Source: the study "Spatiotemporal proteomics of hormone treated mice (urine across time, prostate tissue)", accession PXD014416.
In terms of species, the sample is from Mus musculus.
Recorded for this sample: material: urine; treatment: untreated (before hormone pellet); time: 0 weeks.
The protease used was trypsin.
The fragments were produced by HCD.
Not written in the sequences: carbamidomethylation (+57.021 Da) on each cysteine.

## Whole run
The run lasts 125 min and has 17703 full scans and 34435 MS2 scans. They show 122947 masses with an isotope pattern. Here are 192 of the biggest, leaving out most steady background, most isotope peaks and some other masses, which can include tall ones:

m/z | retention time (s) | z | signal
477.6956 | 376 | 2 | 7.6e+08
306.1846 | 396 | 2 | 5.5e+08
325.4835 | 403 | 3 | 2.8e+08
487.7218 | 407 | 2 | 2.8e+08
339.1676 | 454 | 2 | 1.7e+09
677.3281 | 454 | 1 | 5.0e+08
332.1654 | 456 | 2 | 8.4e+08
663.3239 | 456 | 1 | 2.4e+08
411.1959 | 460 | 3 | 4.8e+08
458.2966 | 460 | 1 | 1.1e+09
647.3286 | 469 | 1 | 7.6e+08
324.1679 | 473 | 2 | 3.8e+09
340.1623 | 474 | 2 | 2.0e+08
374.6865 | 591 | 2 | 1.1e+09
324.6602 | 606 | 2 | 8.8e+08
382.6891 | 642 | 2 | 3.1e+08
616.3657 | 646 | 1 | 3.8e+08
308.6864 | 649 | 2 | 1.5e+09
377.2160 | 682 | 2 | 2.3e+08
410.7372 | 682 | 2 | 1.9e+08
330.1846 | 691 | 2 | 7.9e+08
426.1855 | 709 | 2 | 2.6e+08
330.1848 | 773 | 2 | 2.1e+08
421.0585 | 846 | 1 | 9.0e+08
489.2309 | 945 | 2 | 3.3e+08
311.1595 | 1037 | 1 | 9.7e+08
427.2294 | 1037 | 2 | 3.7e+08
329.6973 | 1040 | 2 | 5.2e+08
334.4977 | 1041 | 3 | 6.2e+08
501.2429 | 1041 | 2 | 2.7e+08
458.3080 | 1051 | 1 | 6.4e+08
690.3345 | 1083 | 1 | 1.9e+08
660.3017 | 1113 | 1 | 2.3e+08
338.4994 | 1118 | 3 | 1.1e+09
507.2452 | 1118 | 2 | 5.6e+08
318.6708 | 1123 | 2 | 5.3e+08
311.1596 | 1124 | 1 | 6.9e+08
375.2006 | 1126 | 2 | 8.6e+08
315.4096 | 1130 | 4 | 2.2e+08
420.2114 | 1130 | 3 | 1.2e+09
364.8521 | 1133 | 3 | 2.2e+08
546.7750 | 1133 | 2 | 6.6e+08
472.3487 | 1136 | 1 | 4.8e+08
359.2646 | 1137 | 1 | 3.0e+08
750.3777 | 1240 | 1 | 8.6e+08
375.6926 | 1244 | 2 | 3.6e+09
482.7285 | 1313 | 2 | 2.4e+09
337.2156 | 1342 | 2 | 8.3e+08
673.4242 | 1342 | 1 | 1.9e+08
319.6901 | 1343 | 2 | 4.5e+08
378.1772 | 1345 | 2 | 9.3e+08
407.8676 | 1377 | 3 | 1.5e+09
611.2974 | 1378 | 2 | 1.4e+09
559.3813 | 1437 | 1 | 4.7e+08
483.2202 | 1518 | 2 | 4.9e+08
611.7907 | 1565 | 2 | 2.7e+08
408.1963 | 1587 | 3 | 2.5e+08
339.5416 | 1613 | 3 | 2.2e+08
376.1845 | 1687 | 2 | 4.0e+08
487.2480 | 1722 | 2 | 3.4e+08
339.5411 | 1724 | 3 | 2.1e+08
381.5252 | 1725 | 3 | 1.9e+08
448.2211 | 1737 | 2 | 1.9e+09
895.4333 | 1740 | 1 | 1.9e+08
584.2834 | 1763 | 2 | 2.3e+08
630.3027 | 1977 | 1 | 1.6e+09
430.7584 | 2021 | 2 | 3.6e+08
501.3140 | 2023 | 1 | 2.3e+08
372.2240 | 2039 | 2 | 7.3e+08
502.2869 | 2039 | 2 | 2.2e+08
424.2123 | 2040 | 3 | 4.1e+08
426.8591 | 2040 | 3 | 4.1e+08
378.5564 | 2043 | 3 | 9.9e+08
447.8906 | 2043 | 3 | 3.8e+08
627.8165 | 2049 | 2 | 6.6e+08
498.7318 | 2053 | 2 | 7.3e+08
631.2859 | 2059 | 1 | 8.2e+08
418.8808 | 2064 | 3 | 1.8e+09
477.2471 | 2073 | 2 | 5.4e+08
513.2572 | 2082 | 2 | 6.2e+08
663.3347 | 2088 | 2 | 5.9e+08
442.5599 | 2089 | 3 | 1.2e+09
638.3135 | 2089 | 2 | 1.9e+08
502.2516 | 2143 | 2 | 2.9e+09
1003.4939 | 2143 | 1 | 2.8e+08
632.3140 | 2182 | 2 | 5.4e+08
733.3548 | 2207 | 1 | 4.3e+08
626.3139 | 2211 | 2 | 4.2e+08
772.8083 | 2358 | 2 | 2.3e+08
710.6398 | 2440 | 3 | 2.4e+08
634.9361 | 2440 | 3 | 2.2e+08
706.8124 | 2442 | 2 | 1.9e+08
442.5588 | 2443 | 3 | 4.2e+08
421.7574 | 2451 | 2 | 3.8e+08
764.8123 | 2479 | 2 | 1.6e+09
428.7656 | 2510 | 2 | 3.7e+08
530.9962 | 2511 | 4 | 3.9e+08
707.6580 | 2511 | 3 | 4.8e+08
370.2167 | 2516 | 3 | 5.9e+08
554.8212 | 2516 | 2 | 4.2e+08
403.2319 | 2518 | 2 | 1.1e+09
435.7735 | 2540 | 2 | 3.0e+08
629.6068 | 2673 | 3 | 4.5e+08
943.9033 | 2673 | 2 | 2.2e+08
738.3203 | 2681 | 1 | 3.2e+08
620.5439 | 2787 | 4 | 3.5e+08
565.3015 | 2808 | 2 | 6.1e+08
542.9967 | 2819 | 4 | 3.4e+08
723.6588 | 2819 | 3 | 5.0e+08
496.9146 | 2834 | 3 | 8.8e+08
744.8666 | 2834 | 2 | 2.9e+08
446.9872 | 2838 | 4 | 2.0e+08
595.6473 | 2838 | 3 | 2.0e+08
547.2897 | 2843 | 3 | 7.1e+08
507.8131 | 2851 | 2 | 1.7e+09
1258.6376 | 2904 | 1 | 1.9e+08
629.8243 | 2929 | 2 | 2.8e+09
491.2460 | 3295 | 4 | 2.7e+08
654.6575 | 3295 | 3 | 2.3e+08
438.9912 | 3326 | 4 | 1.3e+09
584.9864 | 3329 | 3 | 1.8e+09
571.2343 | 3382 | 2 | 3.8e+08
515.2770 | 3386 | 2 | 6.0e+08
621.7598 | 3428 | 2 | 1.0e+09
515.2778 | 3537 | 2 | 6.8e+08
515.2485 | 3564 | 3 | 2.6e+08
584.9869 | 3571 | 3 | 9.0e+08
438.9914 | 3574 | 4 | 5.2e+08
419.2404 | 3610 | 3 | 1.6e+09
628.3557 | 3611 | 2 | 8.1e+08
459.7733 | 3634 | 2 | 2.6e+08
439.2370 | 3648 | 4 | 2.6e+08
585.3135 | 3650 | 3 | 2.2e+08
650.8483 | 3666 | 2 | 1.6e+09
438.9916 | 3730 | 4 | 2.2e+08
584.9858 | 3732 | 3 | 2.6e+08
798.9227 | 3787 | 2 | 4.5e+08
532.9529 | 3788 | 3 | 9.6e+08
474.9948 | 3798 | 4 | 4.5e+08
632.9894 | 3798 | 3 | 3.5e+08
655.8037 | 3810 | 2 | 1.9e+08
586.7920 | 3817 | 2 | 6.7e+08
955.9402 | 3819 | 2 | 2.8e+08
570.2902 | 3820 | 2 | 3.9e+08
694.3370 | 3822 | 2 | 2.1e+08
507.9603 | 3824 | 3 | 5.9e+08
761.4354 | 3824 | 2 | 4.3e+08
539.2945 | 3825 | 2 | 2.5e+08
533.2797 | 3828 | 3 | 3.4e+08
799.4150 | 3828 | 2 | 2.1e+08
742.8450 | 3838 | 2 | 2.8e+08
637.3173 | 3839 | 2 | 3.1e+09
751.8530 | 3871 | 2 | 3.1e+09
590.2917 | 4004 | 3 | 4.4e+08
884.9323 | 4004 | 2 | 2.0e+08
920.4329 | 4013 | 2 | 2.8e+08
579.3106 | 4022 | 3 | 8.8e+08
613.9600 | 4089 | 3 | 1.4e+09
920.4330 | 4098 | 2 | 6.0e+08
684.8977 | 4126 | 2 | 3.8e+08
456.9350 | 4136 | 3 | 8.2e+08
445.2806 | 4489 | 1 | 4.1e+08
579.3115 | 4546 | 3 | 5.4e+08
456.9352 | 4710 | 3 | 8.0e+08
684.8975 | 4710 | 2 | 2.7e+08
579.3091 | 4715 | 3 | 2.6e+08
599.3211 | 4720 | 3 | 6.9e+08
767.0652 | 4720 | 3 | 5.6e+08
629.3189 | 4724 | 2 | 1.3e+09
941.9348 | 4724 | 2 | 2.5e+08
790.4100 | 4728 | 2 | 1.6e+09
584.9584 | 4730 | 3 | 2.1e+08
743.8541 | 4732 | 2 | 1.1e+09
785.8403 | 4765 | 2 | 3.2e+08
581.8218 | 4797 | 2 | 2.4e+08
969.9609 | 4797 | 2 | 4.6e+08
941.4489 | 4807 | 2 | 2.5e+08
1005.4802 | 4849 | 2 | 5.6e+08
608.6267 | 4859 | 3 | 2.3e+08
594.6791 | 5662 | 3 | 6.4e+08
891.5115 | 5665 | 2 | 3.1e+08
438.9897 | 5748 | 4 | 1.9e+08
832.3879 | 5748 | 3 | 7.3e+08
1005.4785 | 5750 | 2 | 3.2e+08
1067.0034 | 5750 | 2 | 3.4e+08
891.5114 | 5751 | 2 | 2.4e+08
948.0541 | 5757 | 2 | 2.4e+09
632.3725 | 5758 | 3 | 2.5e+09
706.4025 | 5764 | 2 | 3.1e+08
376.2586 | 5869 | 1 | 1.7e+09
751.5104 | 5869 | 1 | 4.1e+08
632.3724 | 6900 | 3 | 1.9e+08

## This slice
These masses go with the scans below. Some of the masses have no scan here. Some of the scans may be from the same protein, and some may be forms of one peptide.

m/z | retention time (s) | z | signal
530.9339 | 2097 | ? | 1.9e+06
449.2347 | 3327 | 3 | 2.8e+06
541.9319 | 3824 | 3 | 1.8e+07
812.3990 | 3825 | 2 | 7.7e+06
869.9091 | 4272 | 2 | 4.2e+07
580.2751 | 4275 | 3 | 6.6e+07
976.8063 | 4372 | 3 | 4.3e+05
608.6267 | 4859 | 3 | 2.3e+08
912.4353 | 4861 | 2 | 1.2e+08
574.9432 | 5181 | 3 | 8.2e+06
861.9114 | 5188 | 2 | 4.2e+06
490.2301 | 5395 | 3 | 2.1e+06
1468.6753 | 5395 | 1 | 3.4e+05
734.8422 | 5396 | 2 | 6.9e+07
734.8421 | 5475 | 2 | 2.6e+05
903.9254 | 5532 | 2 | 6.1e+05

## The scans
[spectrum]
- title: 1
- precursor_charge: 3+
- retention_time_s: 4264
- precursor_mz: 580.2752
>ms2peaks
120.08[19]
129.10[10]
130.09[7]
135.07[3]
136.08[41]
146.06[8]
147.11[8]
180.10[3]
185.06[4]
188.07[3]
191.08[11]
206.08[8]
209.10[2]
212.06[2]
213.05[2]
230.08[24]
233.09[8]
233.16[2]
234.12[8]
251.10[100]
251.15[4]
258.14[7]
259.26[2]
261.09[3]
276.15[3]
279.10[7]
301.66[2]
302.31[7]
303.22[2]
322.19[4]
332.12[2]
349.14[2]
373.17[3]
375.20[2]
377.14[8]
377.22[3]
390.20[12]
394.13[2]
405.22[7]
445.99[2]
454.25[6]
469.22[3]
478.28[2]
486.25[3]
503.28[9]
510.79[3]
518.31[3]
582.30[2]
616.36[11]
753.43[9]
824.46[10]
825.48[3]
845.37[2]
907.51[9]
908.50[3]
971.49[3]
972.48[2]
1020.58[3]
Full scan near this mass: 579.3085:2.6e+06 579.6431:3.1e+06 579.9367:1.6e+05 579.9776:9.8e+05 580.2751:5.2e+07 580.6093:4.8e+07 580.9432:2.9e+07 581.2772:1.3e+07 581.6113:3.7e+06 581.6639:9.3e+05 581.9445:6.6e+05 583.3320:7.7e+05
Annotated peaks:
mz,ion
147.11,y1
276.15,y2
390.20,y3
503.28,y4
616.36,y5
753.43,y6
377.22,y6++
824.46,y7
971.49,y8
486.25,y8++
279.10,b2
394.13,b3
129.10,y1-H2O
130.09,y1-NH3
258.14,y2-H2O
373.17,y3-NH3
454.25,y8-CH4SO++
1020.58,y9-CH4SO
261.09,b2-H2O
251.10,a2
209.10,int AH
230.08,int DN
251.15,int HL
322.19,int AHL
375.20,int NFL
377.14,int DNF
469.22,int LM[+15.9949]AH
478.28,int HLIN
120.08,immonium F
136.08,immonium Y
Sequence: DYDNFLM[+15.9949]AHLINEK (prob. 99%)

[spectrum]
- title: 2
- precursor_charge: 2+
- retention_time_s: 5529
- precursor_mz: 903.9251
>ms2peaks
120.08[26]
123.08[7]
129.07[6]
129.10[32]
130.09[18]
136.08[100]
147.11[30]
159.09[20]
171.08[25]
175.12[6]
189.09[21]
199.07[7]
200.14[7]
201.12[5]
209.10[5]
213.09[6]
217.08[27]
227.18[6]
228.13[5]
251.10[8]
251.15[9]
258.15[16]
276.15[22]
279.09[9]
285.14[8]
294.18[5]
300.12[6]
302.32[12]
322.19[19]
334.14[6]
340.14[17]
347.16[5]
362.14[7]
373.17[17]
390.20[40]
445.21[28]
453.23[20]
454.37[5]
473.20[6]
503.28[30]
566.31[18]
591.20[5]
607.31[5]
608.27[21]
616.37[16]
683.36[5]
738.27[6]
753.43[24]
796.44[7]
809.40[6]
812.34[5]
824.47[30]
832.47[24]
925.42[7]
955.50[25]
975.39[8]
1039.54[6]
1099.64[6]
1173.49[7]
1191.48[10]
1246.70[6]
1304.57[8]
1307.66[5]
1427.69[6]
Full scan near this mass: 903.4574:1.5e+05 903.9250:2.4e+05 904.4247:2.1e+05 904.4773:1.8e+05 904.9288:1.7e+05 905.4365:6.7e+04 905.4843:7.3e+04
Against scan 1, this peptide measures about 68.03 Da heavier. Recurring here: that scan's y1, y2, y3, y4, y5, y6 and y7.
Annotated peaks:
mz,ion
147.11,y1
276.15,y2
390.20,y3
503.28,y4
616.37,y5
753.43,y6
824.47,y7
955.50,y8
1427.69,y12
217.08,b2
1191.48,b10
1304.57,b11
129.10,y1-H2O
130.09,y1-NH3
258.15,y2-H2O
373.17,y3-NH3
199.07,b2-H2O
362.14,b3-H2O
189.09,a2
200.14,int IN-CO
209.10,int AH
227.18,int LI
228.13,int IN
251.15,int HL
322.19,int AHL
340.14,int MAH
453.23,int LMAH
120.08,immonium F
136.08,immonium Y
Sequence: TDYDN[-17.0265]FLMAHLINEK (prob. 55%)

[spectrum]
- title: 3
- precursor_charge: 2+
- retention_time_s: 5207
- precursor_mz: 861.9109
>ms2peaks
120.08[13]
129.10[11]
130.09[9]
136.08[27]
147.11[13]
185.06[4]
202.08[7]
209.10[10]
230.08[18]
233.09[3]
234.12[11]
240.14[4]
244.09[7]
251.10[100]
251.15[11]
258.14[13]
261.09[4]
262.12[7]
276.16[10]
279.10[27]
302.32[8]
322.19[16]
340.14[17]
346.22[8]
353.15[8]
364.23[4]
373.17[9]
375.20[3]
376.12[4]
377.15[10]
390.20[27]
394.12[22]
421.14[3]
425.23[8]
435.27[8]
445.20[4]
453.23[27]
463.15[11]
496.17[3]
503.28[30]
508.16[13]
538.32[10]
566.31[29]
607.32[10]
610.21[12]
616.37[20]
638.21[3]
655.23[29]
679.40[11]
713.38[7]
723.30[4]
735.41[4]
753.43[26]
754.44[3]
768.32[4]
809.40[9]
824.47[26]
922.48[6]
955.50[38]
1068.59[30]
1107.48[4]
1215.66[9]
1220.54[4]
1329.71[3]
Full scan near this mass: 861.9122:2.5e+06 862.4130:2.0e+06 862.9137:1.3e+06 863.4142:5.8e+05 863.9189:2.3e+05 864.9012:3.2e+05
Relative to scan 1, this peptide measures about 16.00 Da lighter. Recurring here: scan 1's b3, y1, y2, y3, y4, y5, y6 and y7. Shifted by that mass: that scan's y8 to 955.50.
Annotated peaks:
mz,ion
147.11,y1
276.16,y2
390.20,y3
503.28,y4
616.37,y5
753.43,y6
824.47,y7
955.50,y8
1068.59,y9
1215.66,y10
1329.71,y11
279.10,b2
394.12,b3
508.16,b4
655.23,b5
768.32,b6
1220.54,b10
129.10,y1-H2O
130.09,y1-NH3
258.14,y2-H2O
373.17,y3-NH3
735.41,y6-H2O
261.09,b2-H2O
376.12,b3-H2O
638.21,b5-NH3
251.10,a2
202.08,int DN-CO
209.10,int AH
230.08,int DN
234.12,int NF-CO
244.09,int NE
251.15,int HL
262.12,int NF
322.19,int AHL
340.14,int MAH
364.23,int HLI
375.20,int NFL
377.15,int DNF
435.27,int AHLI
453.23,int LMAH
120.08,immonium F
136.08,immonium Y
Sequence: DYDNFLMAHLINEK (prob. 99%)

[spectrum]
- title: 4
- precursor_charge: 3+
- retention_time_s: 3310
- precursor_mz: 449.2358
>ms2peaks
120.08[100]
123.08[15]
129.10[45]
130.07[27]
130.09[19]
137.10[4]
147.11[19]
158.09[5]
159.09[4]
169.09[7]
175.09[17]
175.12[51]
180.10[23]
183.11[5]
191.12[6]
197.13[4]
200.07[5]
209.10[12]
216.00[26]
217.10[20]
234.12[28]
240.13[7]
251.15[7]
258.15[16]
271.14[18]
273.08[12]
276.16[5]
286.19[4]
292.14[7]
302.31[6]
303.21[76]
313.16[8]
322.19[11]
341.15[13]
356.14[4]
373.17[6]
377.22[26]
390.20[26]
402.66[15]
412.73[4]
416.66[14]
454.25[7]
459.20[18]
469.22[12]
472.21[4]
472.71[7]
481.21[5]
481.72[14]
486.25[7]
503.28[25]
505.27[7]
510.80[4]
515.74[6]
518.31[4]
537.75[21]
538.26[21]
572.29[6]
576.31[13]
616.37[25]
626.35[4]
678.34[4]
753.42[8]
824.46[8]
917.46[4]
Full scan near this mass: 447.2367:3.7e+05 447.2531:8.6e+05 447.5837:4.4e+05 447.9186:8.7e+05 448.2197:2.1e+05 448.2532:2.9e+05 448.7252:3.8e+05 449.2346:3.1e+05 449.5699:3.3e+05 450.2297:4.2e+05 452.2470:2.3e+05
Relative to scan 1, this peptide measures about 393.12 Da lighter. Shared peaks include that scan's y2, y3, y4, y5, y6, y6++, y7 and y8++.
Annotated peaks:
mz,ion
147.11,y1
276.16,y2
390.20,y3
503.28,y4
616.37,y5
753.42,y6
377.22,y6++
824.46,y7
412.73,y7++
486.25,y8++
129.10,y1-H2O
130.09,y1-NH3
258.15,y2-H2O
373.17,y3-NH3
454.25,y8-CH4SO++
234.12,a2
322.19,int AHL
356.14,int M[+15.9949]AH
469.22,int LM[+15.9949]AH
120.08,immonium F
Sequence: NFLM[+15.9949]AHLINEK (prob. 99%)

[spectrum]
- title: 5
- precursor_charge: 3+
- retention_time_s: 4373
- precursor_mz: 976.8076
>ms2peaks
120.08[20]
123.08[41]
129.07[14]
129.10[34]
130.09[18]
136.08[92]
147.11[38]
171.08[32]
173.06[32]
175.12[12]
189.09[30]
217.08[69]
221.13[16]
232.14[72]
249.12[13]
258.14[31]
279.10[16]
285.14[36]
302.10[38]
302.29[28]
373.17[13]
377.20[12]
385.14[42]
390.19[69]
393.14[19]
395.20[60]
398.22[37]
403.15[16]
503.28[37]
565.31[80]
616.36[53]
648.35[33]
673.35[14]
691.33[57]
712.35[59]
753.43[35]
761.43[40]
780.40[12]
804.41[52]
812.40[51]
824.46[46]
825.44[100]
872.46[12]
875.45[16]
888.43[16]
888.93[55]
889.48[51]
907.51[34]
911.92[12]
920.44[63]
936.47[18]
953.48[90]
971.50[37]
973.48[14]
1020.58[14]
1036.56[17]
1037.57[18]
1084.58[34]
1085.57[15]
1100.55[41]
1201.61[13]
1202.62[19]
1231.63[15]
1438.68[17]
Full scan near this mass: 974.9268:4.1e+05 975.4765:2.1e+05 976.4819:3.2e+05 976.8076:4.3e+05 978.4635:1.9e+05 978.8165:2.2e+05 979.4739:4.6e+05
Annotated peaks:
mz,ion
175.12,y1
232.14,y2
395.20,y3
565.31,y5
712.35,y6
825.44,y7
953.48,y8
1100.55,y9
1201.61,y10
648.35,y6-CH4SO
936.47,y8-NH3
1036.56,y9-CH4SO
302.10,int DGE
373.17,int EKD
403.15,int DGET
120.08,immonium F
136.08,immonium Y
1037.57,y9-CH4SO isotope
1202.62,y10 isotope
Sequence: DNFLMAHLINEKDGETFQLM[+15.9949]GLYGR (prob. 90%)

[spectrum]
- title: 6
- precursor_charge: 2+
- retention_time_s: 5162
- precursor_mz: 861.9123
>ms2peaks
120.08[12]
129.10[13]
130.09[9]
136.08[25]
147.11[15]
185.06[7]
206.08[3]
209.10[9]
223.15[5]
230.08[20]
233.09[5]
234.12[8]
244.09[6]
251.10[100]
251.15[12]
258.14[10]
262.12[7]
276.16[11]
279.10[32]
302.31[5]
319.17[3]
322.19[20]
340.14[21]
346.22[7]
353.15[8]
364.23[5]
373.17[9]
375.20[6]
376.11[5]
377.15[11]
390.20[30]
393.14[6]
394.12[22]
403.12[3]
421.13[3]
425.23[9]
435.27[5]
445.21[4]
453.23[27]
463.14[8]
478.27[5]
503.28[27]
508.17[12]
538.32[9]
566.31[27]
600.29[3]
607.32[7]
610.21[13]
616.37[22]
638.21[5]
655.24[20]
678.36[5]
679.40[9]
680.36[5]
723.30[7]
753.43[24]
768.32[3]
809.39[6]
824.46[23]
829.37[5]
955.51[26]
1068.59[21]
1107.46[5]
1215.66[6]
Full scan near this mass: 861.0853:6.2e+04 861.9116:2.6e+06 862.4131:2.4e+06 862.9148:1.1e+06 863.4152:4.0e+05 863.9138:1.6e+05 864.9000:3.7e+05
Same precursor as scan 3. The peaks in common include scan 3's y3, y4, y5, y6, y7, y8, y9 and y10.
Annotated peaks:
mz,ion
147.11,y1
276.16,y2
390.20,y3
503.28,y4
616.37,y5
753.43,y6
824.46,y7
955.51,y8
1068.59,y9
1215.66,y10
279.10,b2
394.12,b3
508.17,b4
655.24,b5
768.32,b6
1107.46,b9
129.10,y1-H2O
130.09,y1-NH3
258.14,y2-H2O
373.17,y3-NH3
376.11,b3-H2O
638.21,b5-NH3
251.10,a2
209.10,int AH
230.08,int DN
234.12,int NF-CO
244.09,int NE
262.12,int NF
322.19,int AHL
340.14,int MAH
364.23,int HLI
375.20,int NFL
377.15,int DNF
435.27,int AHLI
453.23,int LMAH
120.08,immonium F
136.08,immonium Y
Sequence: DYDNFLMAHLINEK (prob. 99%)

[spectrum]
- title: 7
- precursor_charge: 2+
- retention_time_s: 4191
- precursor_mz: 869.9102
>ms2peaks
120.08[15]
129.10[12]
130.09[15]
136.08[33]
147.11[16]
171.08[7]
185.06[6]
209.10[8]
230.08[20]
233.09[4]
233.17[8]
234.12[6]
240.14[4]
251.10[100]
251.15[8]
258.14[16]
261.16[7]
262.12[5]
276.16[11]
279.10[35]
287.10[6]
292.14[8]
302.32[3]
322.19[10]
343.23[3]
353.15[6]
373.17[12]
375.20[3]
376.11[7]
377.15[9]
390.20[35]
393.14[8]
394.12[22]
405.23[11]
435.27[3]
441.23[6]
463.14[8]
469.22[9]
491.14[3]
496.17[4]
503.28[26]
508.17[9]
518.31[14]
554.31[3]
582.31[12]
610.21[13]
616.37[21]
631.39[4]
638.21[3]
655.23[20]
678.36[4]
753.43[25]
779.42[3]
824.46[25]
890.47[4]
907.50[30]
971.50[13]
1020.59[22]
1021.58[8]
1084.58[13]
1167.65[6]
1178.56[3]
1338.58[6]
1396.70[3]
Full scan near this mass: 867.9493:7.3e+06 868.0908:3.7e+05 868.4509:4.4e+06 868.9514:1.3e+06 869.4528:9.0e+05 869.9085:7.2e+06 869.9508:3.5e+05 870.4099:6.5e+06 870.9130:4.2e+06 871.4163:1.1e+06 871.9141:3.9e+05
The same neutral mass as scan 1, in a different charge state. Recurring here: that scan's y1, y2, y3, y4, y5, y6, y7 and y8.
Annotated peaks:
mz,ion
147.11,y1
276.16,y2
390.20,y3
503.28,y4
616.37,y5
753.43,y6
824.46,y7
971.50,y8
1084.58,y9
279.10,b2
394.12,b3
508.17,b4
655.23,b5
129.10,y1-H2O
130.09,y1-NH3
258.14,y2-H2O
373.17,y3-NH3
907.50,y8-CH4SO
1020.59,y9-CH4SO
1167.65,y10-CH4SO
376.11,b3-H2O
491.14,b4-NH3
638.21,b5-NH3
251.10,a2
209.10,int AH
230.08,int DN
233.17,int FL-CO
234.12,int NF-CO
251.15,int HL
261.16,int FL
262.12,int NF
322.19,int AHL
375.20,int NFL
377.15,int DNF
393.14,int YDN
435.27,int AHLI
469.22,int LM[+15.9949]AH
120.08,immonium F
136.08,immonium Y
Sequence: DYDNFLM[+15.9949]AHLINEK (prob. 99%)

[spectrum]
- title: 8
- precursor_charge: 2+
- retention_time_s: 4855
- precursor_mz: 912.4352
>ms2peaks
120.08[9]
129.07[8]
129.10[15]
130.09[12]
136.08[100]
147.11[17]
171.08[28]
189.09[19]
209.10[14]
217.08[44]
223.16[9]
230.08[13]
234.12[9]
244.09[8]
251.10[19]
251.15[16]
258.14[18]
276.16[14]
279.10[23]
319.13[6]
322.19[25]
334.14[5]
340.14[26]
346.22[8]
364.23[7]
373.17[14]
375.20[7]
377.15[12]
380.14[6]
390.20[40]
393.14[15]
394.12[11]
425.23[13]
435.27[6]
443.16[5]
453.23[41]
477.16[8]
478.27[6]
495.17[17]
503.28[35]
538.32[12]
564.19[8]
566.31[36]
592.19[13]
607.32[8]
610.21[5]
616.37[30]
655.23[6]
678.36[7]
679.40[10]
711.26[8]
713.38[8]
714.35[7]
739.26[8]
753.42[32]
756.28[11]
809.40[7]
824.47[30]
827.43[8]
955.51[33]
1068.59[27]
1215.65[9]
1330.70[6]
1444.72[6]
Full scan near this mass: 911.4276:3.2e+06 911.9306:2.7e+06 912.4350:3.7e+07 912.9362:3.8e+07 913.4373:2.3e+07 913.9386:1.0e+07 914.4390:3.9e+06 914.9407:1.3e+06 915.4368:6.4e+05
Compared with scan 6, this peptide measures about 101.05 Da heavier. Recurring here: that scan's y3, y4, y5, y6, y7, y8, y9 and y10. Moved by the same mass: scan 6's b2 to 380.14 (b3 here), b3 to 495.17 (b4 here), b5 to 756.28 (b6 here).
Annotated peaks:
mz,ion
147.11,y1
276.16,y2
390.20,y3
503.28,y4
616.37,y5
753.42,y6
824.47,y7
955.51,y8
1068.59,y9
1215.65,y10
1444.72,y12
217.08,b2
380.14,b3
495.17,b4
756.28,b6
129.10,y1-H2O
130.09,y1-NH3
258.14,y2-H2O
373.17,y3-NH3
714.35,y12-NH3++
477.16,b4-H2O
592.19,b5-NH3
739.26,b6-NH3
189.09,a2
209.10,int AH
223.16,int HL-CO
230.08,int DN
244.09,int NE
251.10,int DY-CO
251.15,int HL
279.10,int DY
322.19,int AHL
340.14,int MAH
364.23,int HLI
375.20,int NFL
377.15,int DNF
393.14,int YDN
394.12,int DYD
435.27,int AHLI
453.23,int LMAH
120.08,immonium F
136.08,immonium Y
Sequence: TDYDNFLMAHLINEK (prob. 99%)

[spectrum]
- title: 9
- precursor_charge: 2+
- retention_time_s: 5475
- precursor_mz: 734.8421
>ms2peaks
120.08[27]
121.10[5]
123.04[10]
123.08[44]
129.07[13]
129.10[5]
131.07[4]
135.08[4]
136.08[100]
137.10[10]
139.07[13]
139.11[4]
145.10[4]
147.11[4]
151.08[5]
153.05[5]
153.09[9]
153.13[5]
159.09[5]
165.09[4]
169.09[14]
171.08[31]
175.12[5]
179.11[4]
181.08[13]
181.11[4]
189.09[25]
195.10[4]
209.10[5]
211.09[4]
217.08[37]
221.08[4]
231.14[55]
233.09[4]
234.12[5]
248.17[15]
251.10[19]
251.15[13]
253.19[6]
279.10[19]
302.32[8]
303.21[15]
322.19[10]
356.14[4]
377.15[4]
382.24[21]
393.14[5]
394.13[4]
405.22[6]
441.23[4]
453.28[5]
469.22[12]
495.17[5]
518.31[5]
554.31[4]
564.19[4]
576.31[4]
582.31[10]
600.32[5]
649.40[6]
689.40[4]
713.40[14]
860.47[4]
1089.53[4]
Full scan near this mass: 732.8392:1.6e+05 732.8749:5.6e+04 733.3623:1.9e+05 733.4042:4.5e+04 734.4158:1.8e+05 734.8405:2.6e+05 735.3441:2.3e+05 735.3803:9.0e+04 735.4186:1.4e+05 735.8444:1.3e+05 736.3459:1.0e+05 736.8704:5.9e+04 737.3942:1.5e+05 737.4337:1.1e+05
Compared with scan 8, this peptide measures about 355.19 Da lighter. Recurring here: scan 8's b2 and b4. Moved by the same mass: scan 8's y8 to 600.32 (y5 here), y9 to 713.40 (y6 here), y10 to 860.47 (y7 here), y12 to 1089.53 (y9 here).
Annotated peaks:
mz,ion
382.24,y3
453.28,y4
600.32,y5
713.40,y6
860.47,y7
1089.53,y9
217.08,b2
495.17,b4
649.40,y6-CH4SO
189.09,a2
322.19,int AHL
356.14,int M[+15.9949]AH
377.15,int DNF
393.14,int YDN
469.22,int LM[+15.9949]AH
120.08,immonium F
136.08,immonium Y
Sequence: TDYDNFLM[+15.9949]AHLI (prob. 99%)

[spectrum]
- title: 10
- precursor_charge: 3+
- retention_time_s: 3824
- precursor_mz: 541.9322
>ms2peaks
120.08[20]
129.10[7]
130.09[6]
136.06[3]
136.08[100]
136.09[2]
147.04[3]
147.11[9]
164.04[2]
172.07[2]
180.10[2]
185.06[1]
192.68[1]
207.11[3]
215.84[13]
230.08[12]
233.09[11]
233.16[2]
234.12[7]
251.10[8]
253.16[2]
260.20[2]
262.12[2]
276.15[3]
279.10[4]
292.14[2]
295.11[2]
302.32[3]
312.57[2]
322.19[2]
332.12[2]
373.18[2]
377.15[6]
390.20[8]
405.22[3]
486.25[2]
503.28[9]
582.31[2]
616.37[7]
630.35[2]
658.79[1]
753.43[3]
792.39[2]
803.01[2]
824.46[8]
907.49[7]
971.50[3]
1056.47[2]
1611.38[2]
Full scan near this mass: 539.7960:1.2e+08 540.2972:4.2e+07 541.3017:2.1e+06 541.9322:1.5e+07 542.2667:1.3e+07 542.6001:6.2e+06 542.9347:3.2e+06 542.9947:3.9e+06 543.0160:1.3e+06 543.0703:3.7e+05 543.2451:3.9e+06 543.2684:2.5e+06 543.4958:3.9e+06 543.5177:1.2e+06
Against scan 1, the neutral mass is about 115.03 Da lighter. The peaks in common include that scan's y2, y3, y4, y5, y6, y7, y8 and y8++. Shifted by that mass: scan 1's b3 to 279.10 (b2 here).
Annotated peaks:
mz,ion
147.11,y1
276.15,y2
390.20,y3
503.28,y4
616.37,y5
753.43,y6
824.46,y7
971.50,y8
486.25,y8++
279.10,b2
129.10,y1-H2O
130.09,y1-NH3
373.18,y3-NH3
251.10,a2
230.08,int DN
234.12,int NF-CO
262.12,int NF
322.19,int AHL
377.15,int DNF
120.08,immonium F
136.08,immonium Y
Sequence: YDNFLM[+15.9949]AHLINEK (prob. 99%)

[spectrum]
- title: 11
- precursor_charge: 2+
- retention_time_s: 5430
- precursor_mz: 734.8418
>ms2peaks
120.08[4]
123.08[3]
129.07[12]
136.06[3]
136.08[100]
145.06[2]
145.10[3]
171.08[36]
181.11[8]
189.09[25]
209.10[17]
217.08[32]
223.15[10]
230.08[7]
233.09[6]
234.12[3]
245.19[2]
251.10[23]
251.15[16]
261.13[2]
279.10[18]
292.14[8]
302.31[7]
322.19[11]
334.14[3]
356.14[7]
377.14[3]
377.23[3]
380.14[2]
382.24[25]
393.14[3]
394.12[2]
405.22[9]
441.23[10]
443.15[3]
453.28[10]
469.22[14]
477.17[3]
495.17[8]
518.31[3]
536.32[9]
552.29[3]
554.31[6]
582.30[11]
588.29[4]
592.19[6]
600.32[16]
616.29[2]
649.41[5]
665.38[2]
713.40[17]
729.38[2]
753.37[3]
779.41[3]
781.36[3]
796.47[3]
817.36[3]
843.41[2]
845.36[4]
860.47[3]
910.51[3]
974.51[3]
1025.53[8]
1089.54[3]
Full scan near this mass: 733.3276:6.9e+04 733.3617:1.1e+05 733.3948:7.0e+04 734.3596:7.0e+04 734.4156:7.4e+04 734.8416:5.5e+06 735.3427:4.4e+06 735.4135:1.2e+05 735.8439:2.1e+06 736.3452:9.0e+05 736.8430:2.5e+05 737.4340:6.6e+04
Same precursor as scan 9. The peaks in common include scan 9's b2, b4, y3, y4, y5, y6, y7 and y9.
Annotated peaks:
mz,ion
245.19,y2
382.24,y3
453.28,y4
600.32,y5
713.40,y6
860.47,y7
974.51,y8
1089.54,y9
217.08,b2
380.14,b3
495.17,b4
536.32,y5-CH4SO
796.47,y7-CH4SO
910.51,y8-CH4SO
592.19,b5-NH3
189.09,a2
181.11,int AH-CO
209.10,int AH
223.15,int HL-CO
230.08,int DN
251.10,int DY-CO
251.15,int HL
261.13,int LM[+15.9949]
279.10,int DY
322.19,int AHL
356.14,int M[+15.9949]AH
377.14,int DNF
393.14,int YDN
394.12,int DYD
469.22,int LM[+15.9949]AH
120.08,immonium F
136.08,immonium Y
Sequence: TDYDNFLM[+15.9949]AHLI (prob. 99%)

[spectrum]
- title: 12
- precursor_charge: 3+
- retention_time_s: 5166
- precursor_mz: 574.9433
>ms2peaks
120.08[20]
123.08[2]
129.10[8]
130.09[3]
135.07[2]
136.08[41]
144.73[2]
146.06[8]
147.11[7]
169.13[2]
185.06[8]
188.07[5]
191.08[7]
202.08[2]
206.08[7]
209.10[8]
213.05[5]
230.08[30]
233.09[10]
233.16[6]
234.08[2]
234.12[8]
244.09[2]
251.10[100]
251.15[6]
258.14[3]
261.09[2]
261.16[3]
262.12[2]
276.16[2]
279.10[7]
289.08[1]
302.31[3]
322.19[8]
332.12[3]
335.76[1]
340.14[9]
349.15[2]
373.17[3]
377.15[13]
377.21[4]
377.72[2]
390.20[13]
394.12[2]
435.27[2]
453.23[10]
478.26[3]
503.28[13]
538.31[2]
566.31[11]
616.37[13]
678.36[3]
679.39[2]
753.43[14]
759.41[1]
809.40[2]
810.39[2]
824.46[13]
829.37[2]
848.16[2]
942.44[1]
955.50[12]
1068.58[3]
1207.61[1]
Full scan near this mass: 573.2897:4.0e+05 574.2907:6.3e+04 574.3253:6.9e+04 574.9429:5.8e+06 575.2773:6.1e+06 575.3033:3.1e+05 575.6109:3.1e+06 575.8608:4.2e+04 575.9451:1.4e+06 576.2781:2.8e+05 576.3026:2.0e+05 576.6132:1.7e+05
The same neutral mass as scan 3, at another charge. Recurring here: scan 3's y2, y3, y4, y5, y6, y7, y8 and y9.
Annotated peaks:
mz,ion
147.11,y1
276.16,y2
390.20,y3
503.28,y4
616.37,y5
753.43,y6
377.21,y6++
824.46,y7
955.50,y8
478.26,y8++
1068.58,y9
279.10,b2
394.12,b3
129.10,y1-H2O
130.09,y1-NH3
258.14,y2-H2O
373.17,y3-NH3
261.09,b2-H2O
251.10,a2
202.08,int DN-CO
209.10,int AH
230.08,int DN
233.16,int FL-CO
234.12,int NF-CO
244.09,int NE
251.15,int HL
261.16,int FL
262.12,int NF
322.19,int AHL
340.14,int MAH
377.15,int DNF
435.27,int AHLI
453.23,int LMAH
120.08,immonium F
136.08,immonium Y
Sequence: DYDNFLMAHLINEK (prob. 99%)

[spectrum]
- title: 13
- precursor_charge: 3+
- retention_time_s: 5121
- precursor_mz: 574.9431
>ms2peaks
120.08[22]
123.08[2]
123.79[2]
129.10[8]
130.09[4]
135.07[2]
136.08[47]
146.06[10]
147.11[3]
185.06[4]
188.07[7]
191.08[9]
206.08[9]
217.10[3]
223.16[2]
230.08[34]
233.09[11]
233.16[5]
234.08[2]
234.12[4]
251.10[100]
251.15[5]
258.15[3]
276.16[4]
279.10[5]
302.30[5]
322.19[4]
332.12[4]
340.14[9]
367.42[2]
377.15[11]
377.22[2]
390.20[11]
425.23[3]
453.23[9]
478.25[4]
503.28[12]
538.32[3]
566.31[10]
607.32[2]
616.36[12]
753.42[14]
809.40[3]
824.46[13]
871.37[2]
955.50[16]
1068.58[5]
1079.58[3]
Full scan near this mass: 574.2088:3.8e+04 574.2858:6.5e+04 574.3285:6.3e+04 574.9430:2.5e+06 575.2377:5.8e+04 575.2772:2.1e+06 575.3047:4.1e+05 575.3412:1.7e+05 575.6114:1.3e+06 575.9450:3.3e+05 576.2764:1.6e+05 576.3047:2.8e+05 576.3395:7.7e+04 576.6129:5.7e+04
Same neutral mass as scan 3, in a different charge state. Shared peaks include that scan's y2, y3, y4, y5, y6, y7, y8 and y9.
Annotated peaks:
mz,ion
147.11,y1
276.16,y2
390.20,y3
503.28,y4
616.36,y5
753.42,y6
377.22,y6++
824.46,y7
955.50,y8
478.25,y8++
1068.58,y9
279.10,b2
129.10,y1-H2O
130.09,y1-NH3
258.15,y2-H2O
251.10,a2
223.16,int HL-CO
230.08,int DN
251.15,int HL
322.19,int AHL
340.14,int MAH
377.15,int DNF
453.23,int LMAH
120.08,immonium F
136.08,immonium Y
Sequence: DYDNFLMAHLINEK (prob. 99%)

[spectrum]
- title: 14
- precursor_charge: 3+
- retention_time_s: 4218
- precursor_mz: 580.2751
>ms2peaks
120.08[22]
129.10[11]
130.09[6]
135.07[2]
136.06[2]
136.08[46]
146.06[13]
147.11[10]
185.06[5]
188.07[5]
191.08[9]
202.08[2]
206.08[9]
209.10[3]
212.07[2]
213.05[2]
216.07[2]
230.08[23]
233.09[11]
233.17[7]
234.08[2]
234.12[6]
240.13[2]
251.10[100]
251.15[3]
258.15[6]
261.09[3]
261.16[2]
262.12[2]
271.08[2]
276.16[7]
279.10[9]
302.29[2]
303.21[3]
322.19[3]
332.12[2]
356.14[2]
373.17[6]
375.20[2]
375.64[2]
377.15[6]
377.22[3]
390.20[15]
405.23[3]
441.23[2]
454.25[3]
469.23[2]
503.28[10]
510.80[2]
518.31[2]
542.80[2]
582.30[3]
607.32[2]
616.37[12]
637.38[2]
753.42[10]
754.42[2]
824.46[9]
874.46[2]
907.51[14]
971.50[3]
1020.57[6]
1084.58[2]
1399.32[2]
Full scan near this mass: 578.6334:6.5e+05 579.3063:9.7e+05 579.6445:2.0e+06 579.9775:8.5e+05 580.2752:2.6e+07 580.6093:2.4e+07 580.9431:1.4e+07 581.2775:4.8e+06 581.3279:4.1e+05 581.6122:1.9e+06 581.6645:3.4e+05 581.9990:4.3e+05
Same precursor as scan 1. The peaks in common include that scan's y2, y3, y4, y5, y6, y6++, y7 and y8.
Annotated peaks:
mz,ion
147.11,y1
276.16,y2
390.20,y3
503.28,y4
616.37,y5
753.42,y6
377.22,y6++
824.46,y7
971.50,y8
1084.58,y9
542.80,y9++
279.10,b2
129.10,y1-H2O
130.09,y1-NH3
258.15,y2-H2O
373.17,y3-NH3
510.80,y9-CH4SO++
607.32,y10-H2O++
261.09,b2-H2O
251.10,a2
202.08,int DN-CO
209.10,int AH
230.08,int DN
233.17,int FL-CO
234.12,int NF-CO
261.16,int FL
262.12,int NF
322.19,int AHL
356.14,int M[+15.9949]AH
375.20,int NFL
377.15,int DNF
120.08,immonium F
136.08,immonium Y
Sequence: DYDNFLM[+15.9949]AHLINEK (prob. 99%)

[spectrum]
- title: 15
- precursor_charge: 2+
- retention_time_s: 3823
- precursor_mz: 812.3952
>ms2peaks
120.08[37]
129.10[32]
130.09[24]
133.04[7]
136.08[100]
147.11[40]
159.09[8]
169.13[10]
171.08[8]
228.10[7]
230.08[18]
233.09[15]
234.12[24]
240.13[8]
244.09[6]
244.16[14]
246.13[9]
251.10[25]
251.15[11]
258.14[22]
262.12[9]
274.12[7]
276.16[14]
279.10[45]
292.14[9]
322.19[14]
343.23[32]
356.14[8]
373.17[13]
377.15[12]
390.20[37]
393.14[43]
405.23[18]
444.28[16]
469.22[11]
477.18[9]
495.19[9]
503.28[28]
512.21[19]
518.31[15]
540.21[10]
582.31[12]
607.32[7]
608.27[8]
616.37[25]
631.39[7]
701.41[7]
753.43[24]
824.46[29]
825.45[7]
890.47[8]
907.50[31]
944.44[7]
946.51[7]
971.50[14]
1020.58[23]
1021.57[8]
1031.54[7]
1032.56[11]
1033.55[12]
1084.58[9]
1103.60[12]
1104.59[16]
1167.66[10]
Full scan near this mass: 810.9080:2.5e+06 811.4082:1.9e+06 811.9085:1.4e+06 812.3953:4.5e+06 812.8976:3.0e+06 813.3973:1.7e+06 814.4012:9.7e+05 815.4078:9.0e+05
Same neutral mass as scan 10, at another charge and at about the same time. The peaks in common include that scan's b2, y1, y2, y3, y4, y6, y7 and y8.
Annotated peaks:
mz,ion
147.11,y1
276.16,y2
390.20,y3
503.28,y4
753.43,y6
824.46,y7
971.50,y8
1084.58,y9
279.10,b2
393.14,b3
540.21,b4
129.10,y1-H2O
130.09,y1-NH3
258.14,y2-H2O
373.17,y3-NH3
907.50,y8-CH4SO
1020.58,y9-CH4SO
1167.66,y10-CH4SO
607.32,y10-H2O++
251.10,a2
512.21,a4
230.08,int DN
234.12,int NF-CO
244.09,int NE
251.15,int HL
262.12,int NF
322.19,int AHL
356.14,int M[+15.9949]AH
377.15,int DNF
469.22,int LM[+15.9949]AH
120.08,immonium F
136.08,immonium Y
Sequence: YDNFLM[+15.9949]AHLINEK (prob. 99%)

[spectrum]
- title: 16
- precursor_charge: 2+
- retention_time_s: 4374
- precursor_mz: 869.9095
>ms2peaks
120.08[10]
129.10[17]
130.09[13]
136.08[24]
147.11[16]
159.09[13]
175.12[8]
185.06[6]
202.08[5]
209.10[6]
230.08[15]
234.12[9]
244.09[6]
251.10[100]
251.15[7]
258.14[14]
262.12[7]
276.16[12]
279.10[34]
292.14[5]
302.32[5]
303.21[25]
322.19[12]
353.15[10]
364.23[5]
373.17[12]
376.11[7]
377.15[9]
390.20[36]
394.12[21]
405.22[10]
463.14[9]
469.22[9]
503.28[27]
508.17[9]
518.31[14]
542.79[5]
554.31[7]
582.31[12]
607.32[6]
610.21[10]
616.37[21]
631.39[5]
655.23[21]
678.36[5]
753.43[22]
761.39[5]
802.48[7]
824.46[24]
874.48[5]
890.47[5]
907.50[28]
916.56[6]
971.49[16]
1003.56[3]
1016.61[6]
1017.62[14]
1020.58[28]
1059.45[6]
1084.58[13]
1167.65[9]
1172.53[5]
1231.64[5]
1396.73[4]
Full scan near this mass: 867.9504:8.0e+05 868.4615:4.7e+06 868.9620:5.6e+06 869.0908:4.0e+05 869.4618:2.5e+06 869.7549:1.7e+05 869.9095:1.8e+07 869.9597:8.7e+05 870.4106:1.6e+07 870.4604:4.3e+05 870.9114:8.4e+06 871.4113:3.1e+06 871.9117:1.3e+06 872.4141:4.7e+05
Same neutral mass as scan 1, at another charge, but 2 min later. The peaks in common include that scan's y1, y2, y3, y4, y5, y6, y7 and y8.
Annotated peaks:
mz,ion
147.11,y1
276.16,y2
390.20,y3
503.28,y4
616.37,y5
753.43,y6
824.46,y7
971.49,y8
1084.58,y9
542.79,y9++
1231.64,y10
279.10,b2
394.12,b3
508.17,b4
655.23,b5
129.10,y1-H2O
130.09,y1-NH3
258.14,y2-H2O
373.17,y3-NH3
907.50,y8-CH4SO
1020.58,y9-CH4SO
1167.65,y10-CH4SO
607.32,y10-H2O++
1396.73,y12-CH4SO
376.11,b3-H2O
1059.45,b9-CH4SO
1172.53,b10-CH4SO
251.10,a2
202.08,int DN-CO
209.10,int AH
230.08,int DN
234.12,int NF-CO
244.09,int NE
251.15,int HL
262.12,int NF
322.19,int AHL
364.23,int HLI
469.22,int LM[+15.9949]AH
120.08,immonium F
136.08,immonium Y
Sequence: DYDNFLM[+15.9949]AHLINEK (prob. 99%)

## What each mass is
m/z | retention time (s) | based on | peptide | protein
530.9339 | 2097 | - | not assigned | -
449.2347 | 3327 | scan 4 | NFLM[+15.9949]AHLINEK | Mup11 (or a close relative)
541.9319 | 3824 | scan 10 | YDNFLM[+15.9949]AHLINEK | Mup11 (or a close relative)
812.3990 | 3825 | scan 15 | YDNFLM[+15.9949]AHLINEK | Mup11 (or a close relative)
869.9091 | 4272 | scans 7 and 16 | DYDNFLM[+15.9949]AHLINEK | Mup11 (or a close relative)
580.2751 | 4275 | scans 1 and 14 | DYDNFLM[+15.9949]AHLINEK | Mup11 (or a close relative)
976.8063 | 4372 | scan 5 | DNFLMAHLINEKDGETFQLM[+15.9949]GLYGR | Mup11 (or a close relative)
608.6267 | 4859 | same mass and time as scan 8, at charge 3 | TDYDNFLMAHLINEK | Mup11 (or a close relative)
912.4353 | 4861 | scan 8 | TDYDNFLMAHLINEK | Mup11 (or a close relative)
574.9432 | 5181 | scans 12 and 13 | DYDNFLMAHLINEK | Mup11 (or a close relative)
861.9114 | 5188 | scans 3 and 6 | DYDNFLMAHLINEK | Mup11 (or a close relative)
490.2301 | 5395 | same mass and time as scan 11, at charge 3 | TDYDNFLM[+15.9949]AHLI | Mup11 (or a close relative)
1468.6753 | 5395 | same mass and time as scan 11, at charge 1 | TDYDNFLM[+15.9949]AHLI | Mup11 (or a close relative)
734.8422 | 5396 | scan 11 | TDYDNFLM[+15.9949]AHLI | Mup11 (or a close relative)
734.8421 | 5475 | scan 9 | TDYDNFLM[+15.9949]AHLI | Mup11 (or a close relative)
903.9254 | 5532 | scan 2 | TDYDN[-17.0265]FLMAHLINEK (uncertain) | Mup11 (or a close relative), if the peptide is right

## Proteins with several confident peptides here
- Scans 1, 3, 4, 5, 6, 7, 8, 9, 10, 11, 12, 13, 14, 15 and 16: 6 peptides of Major urinary protein 11 (Mup11, P04938). These scans cover residues 114-141 of its 181 residues. Each could also come from a close relative. Scan 2 may belong here too.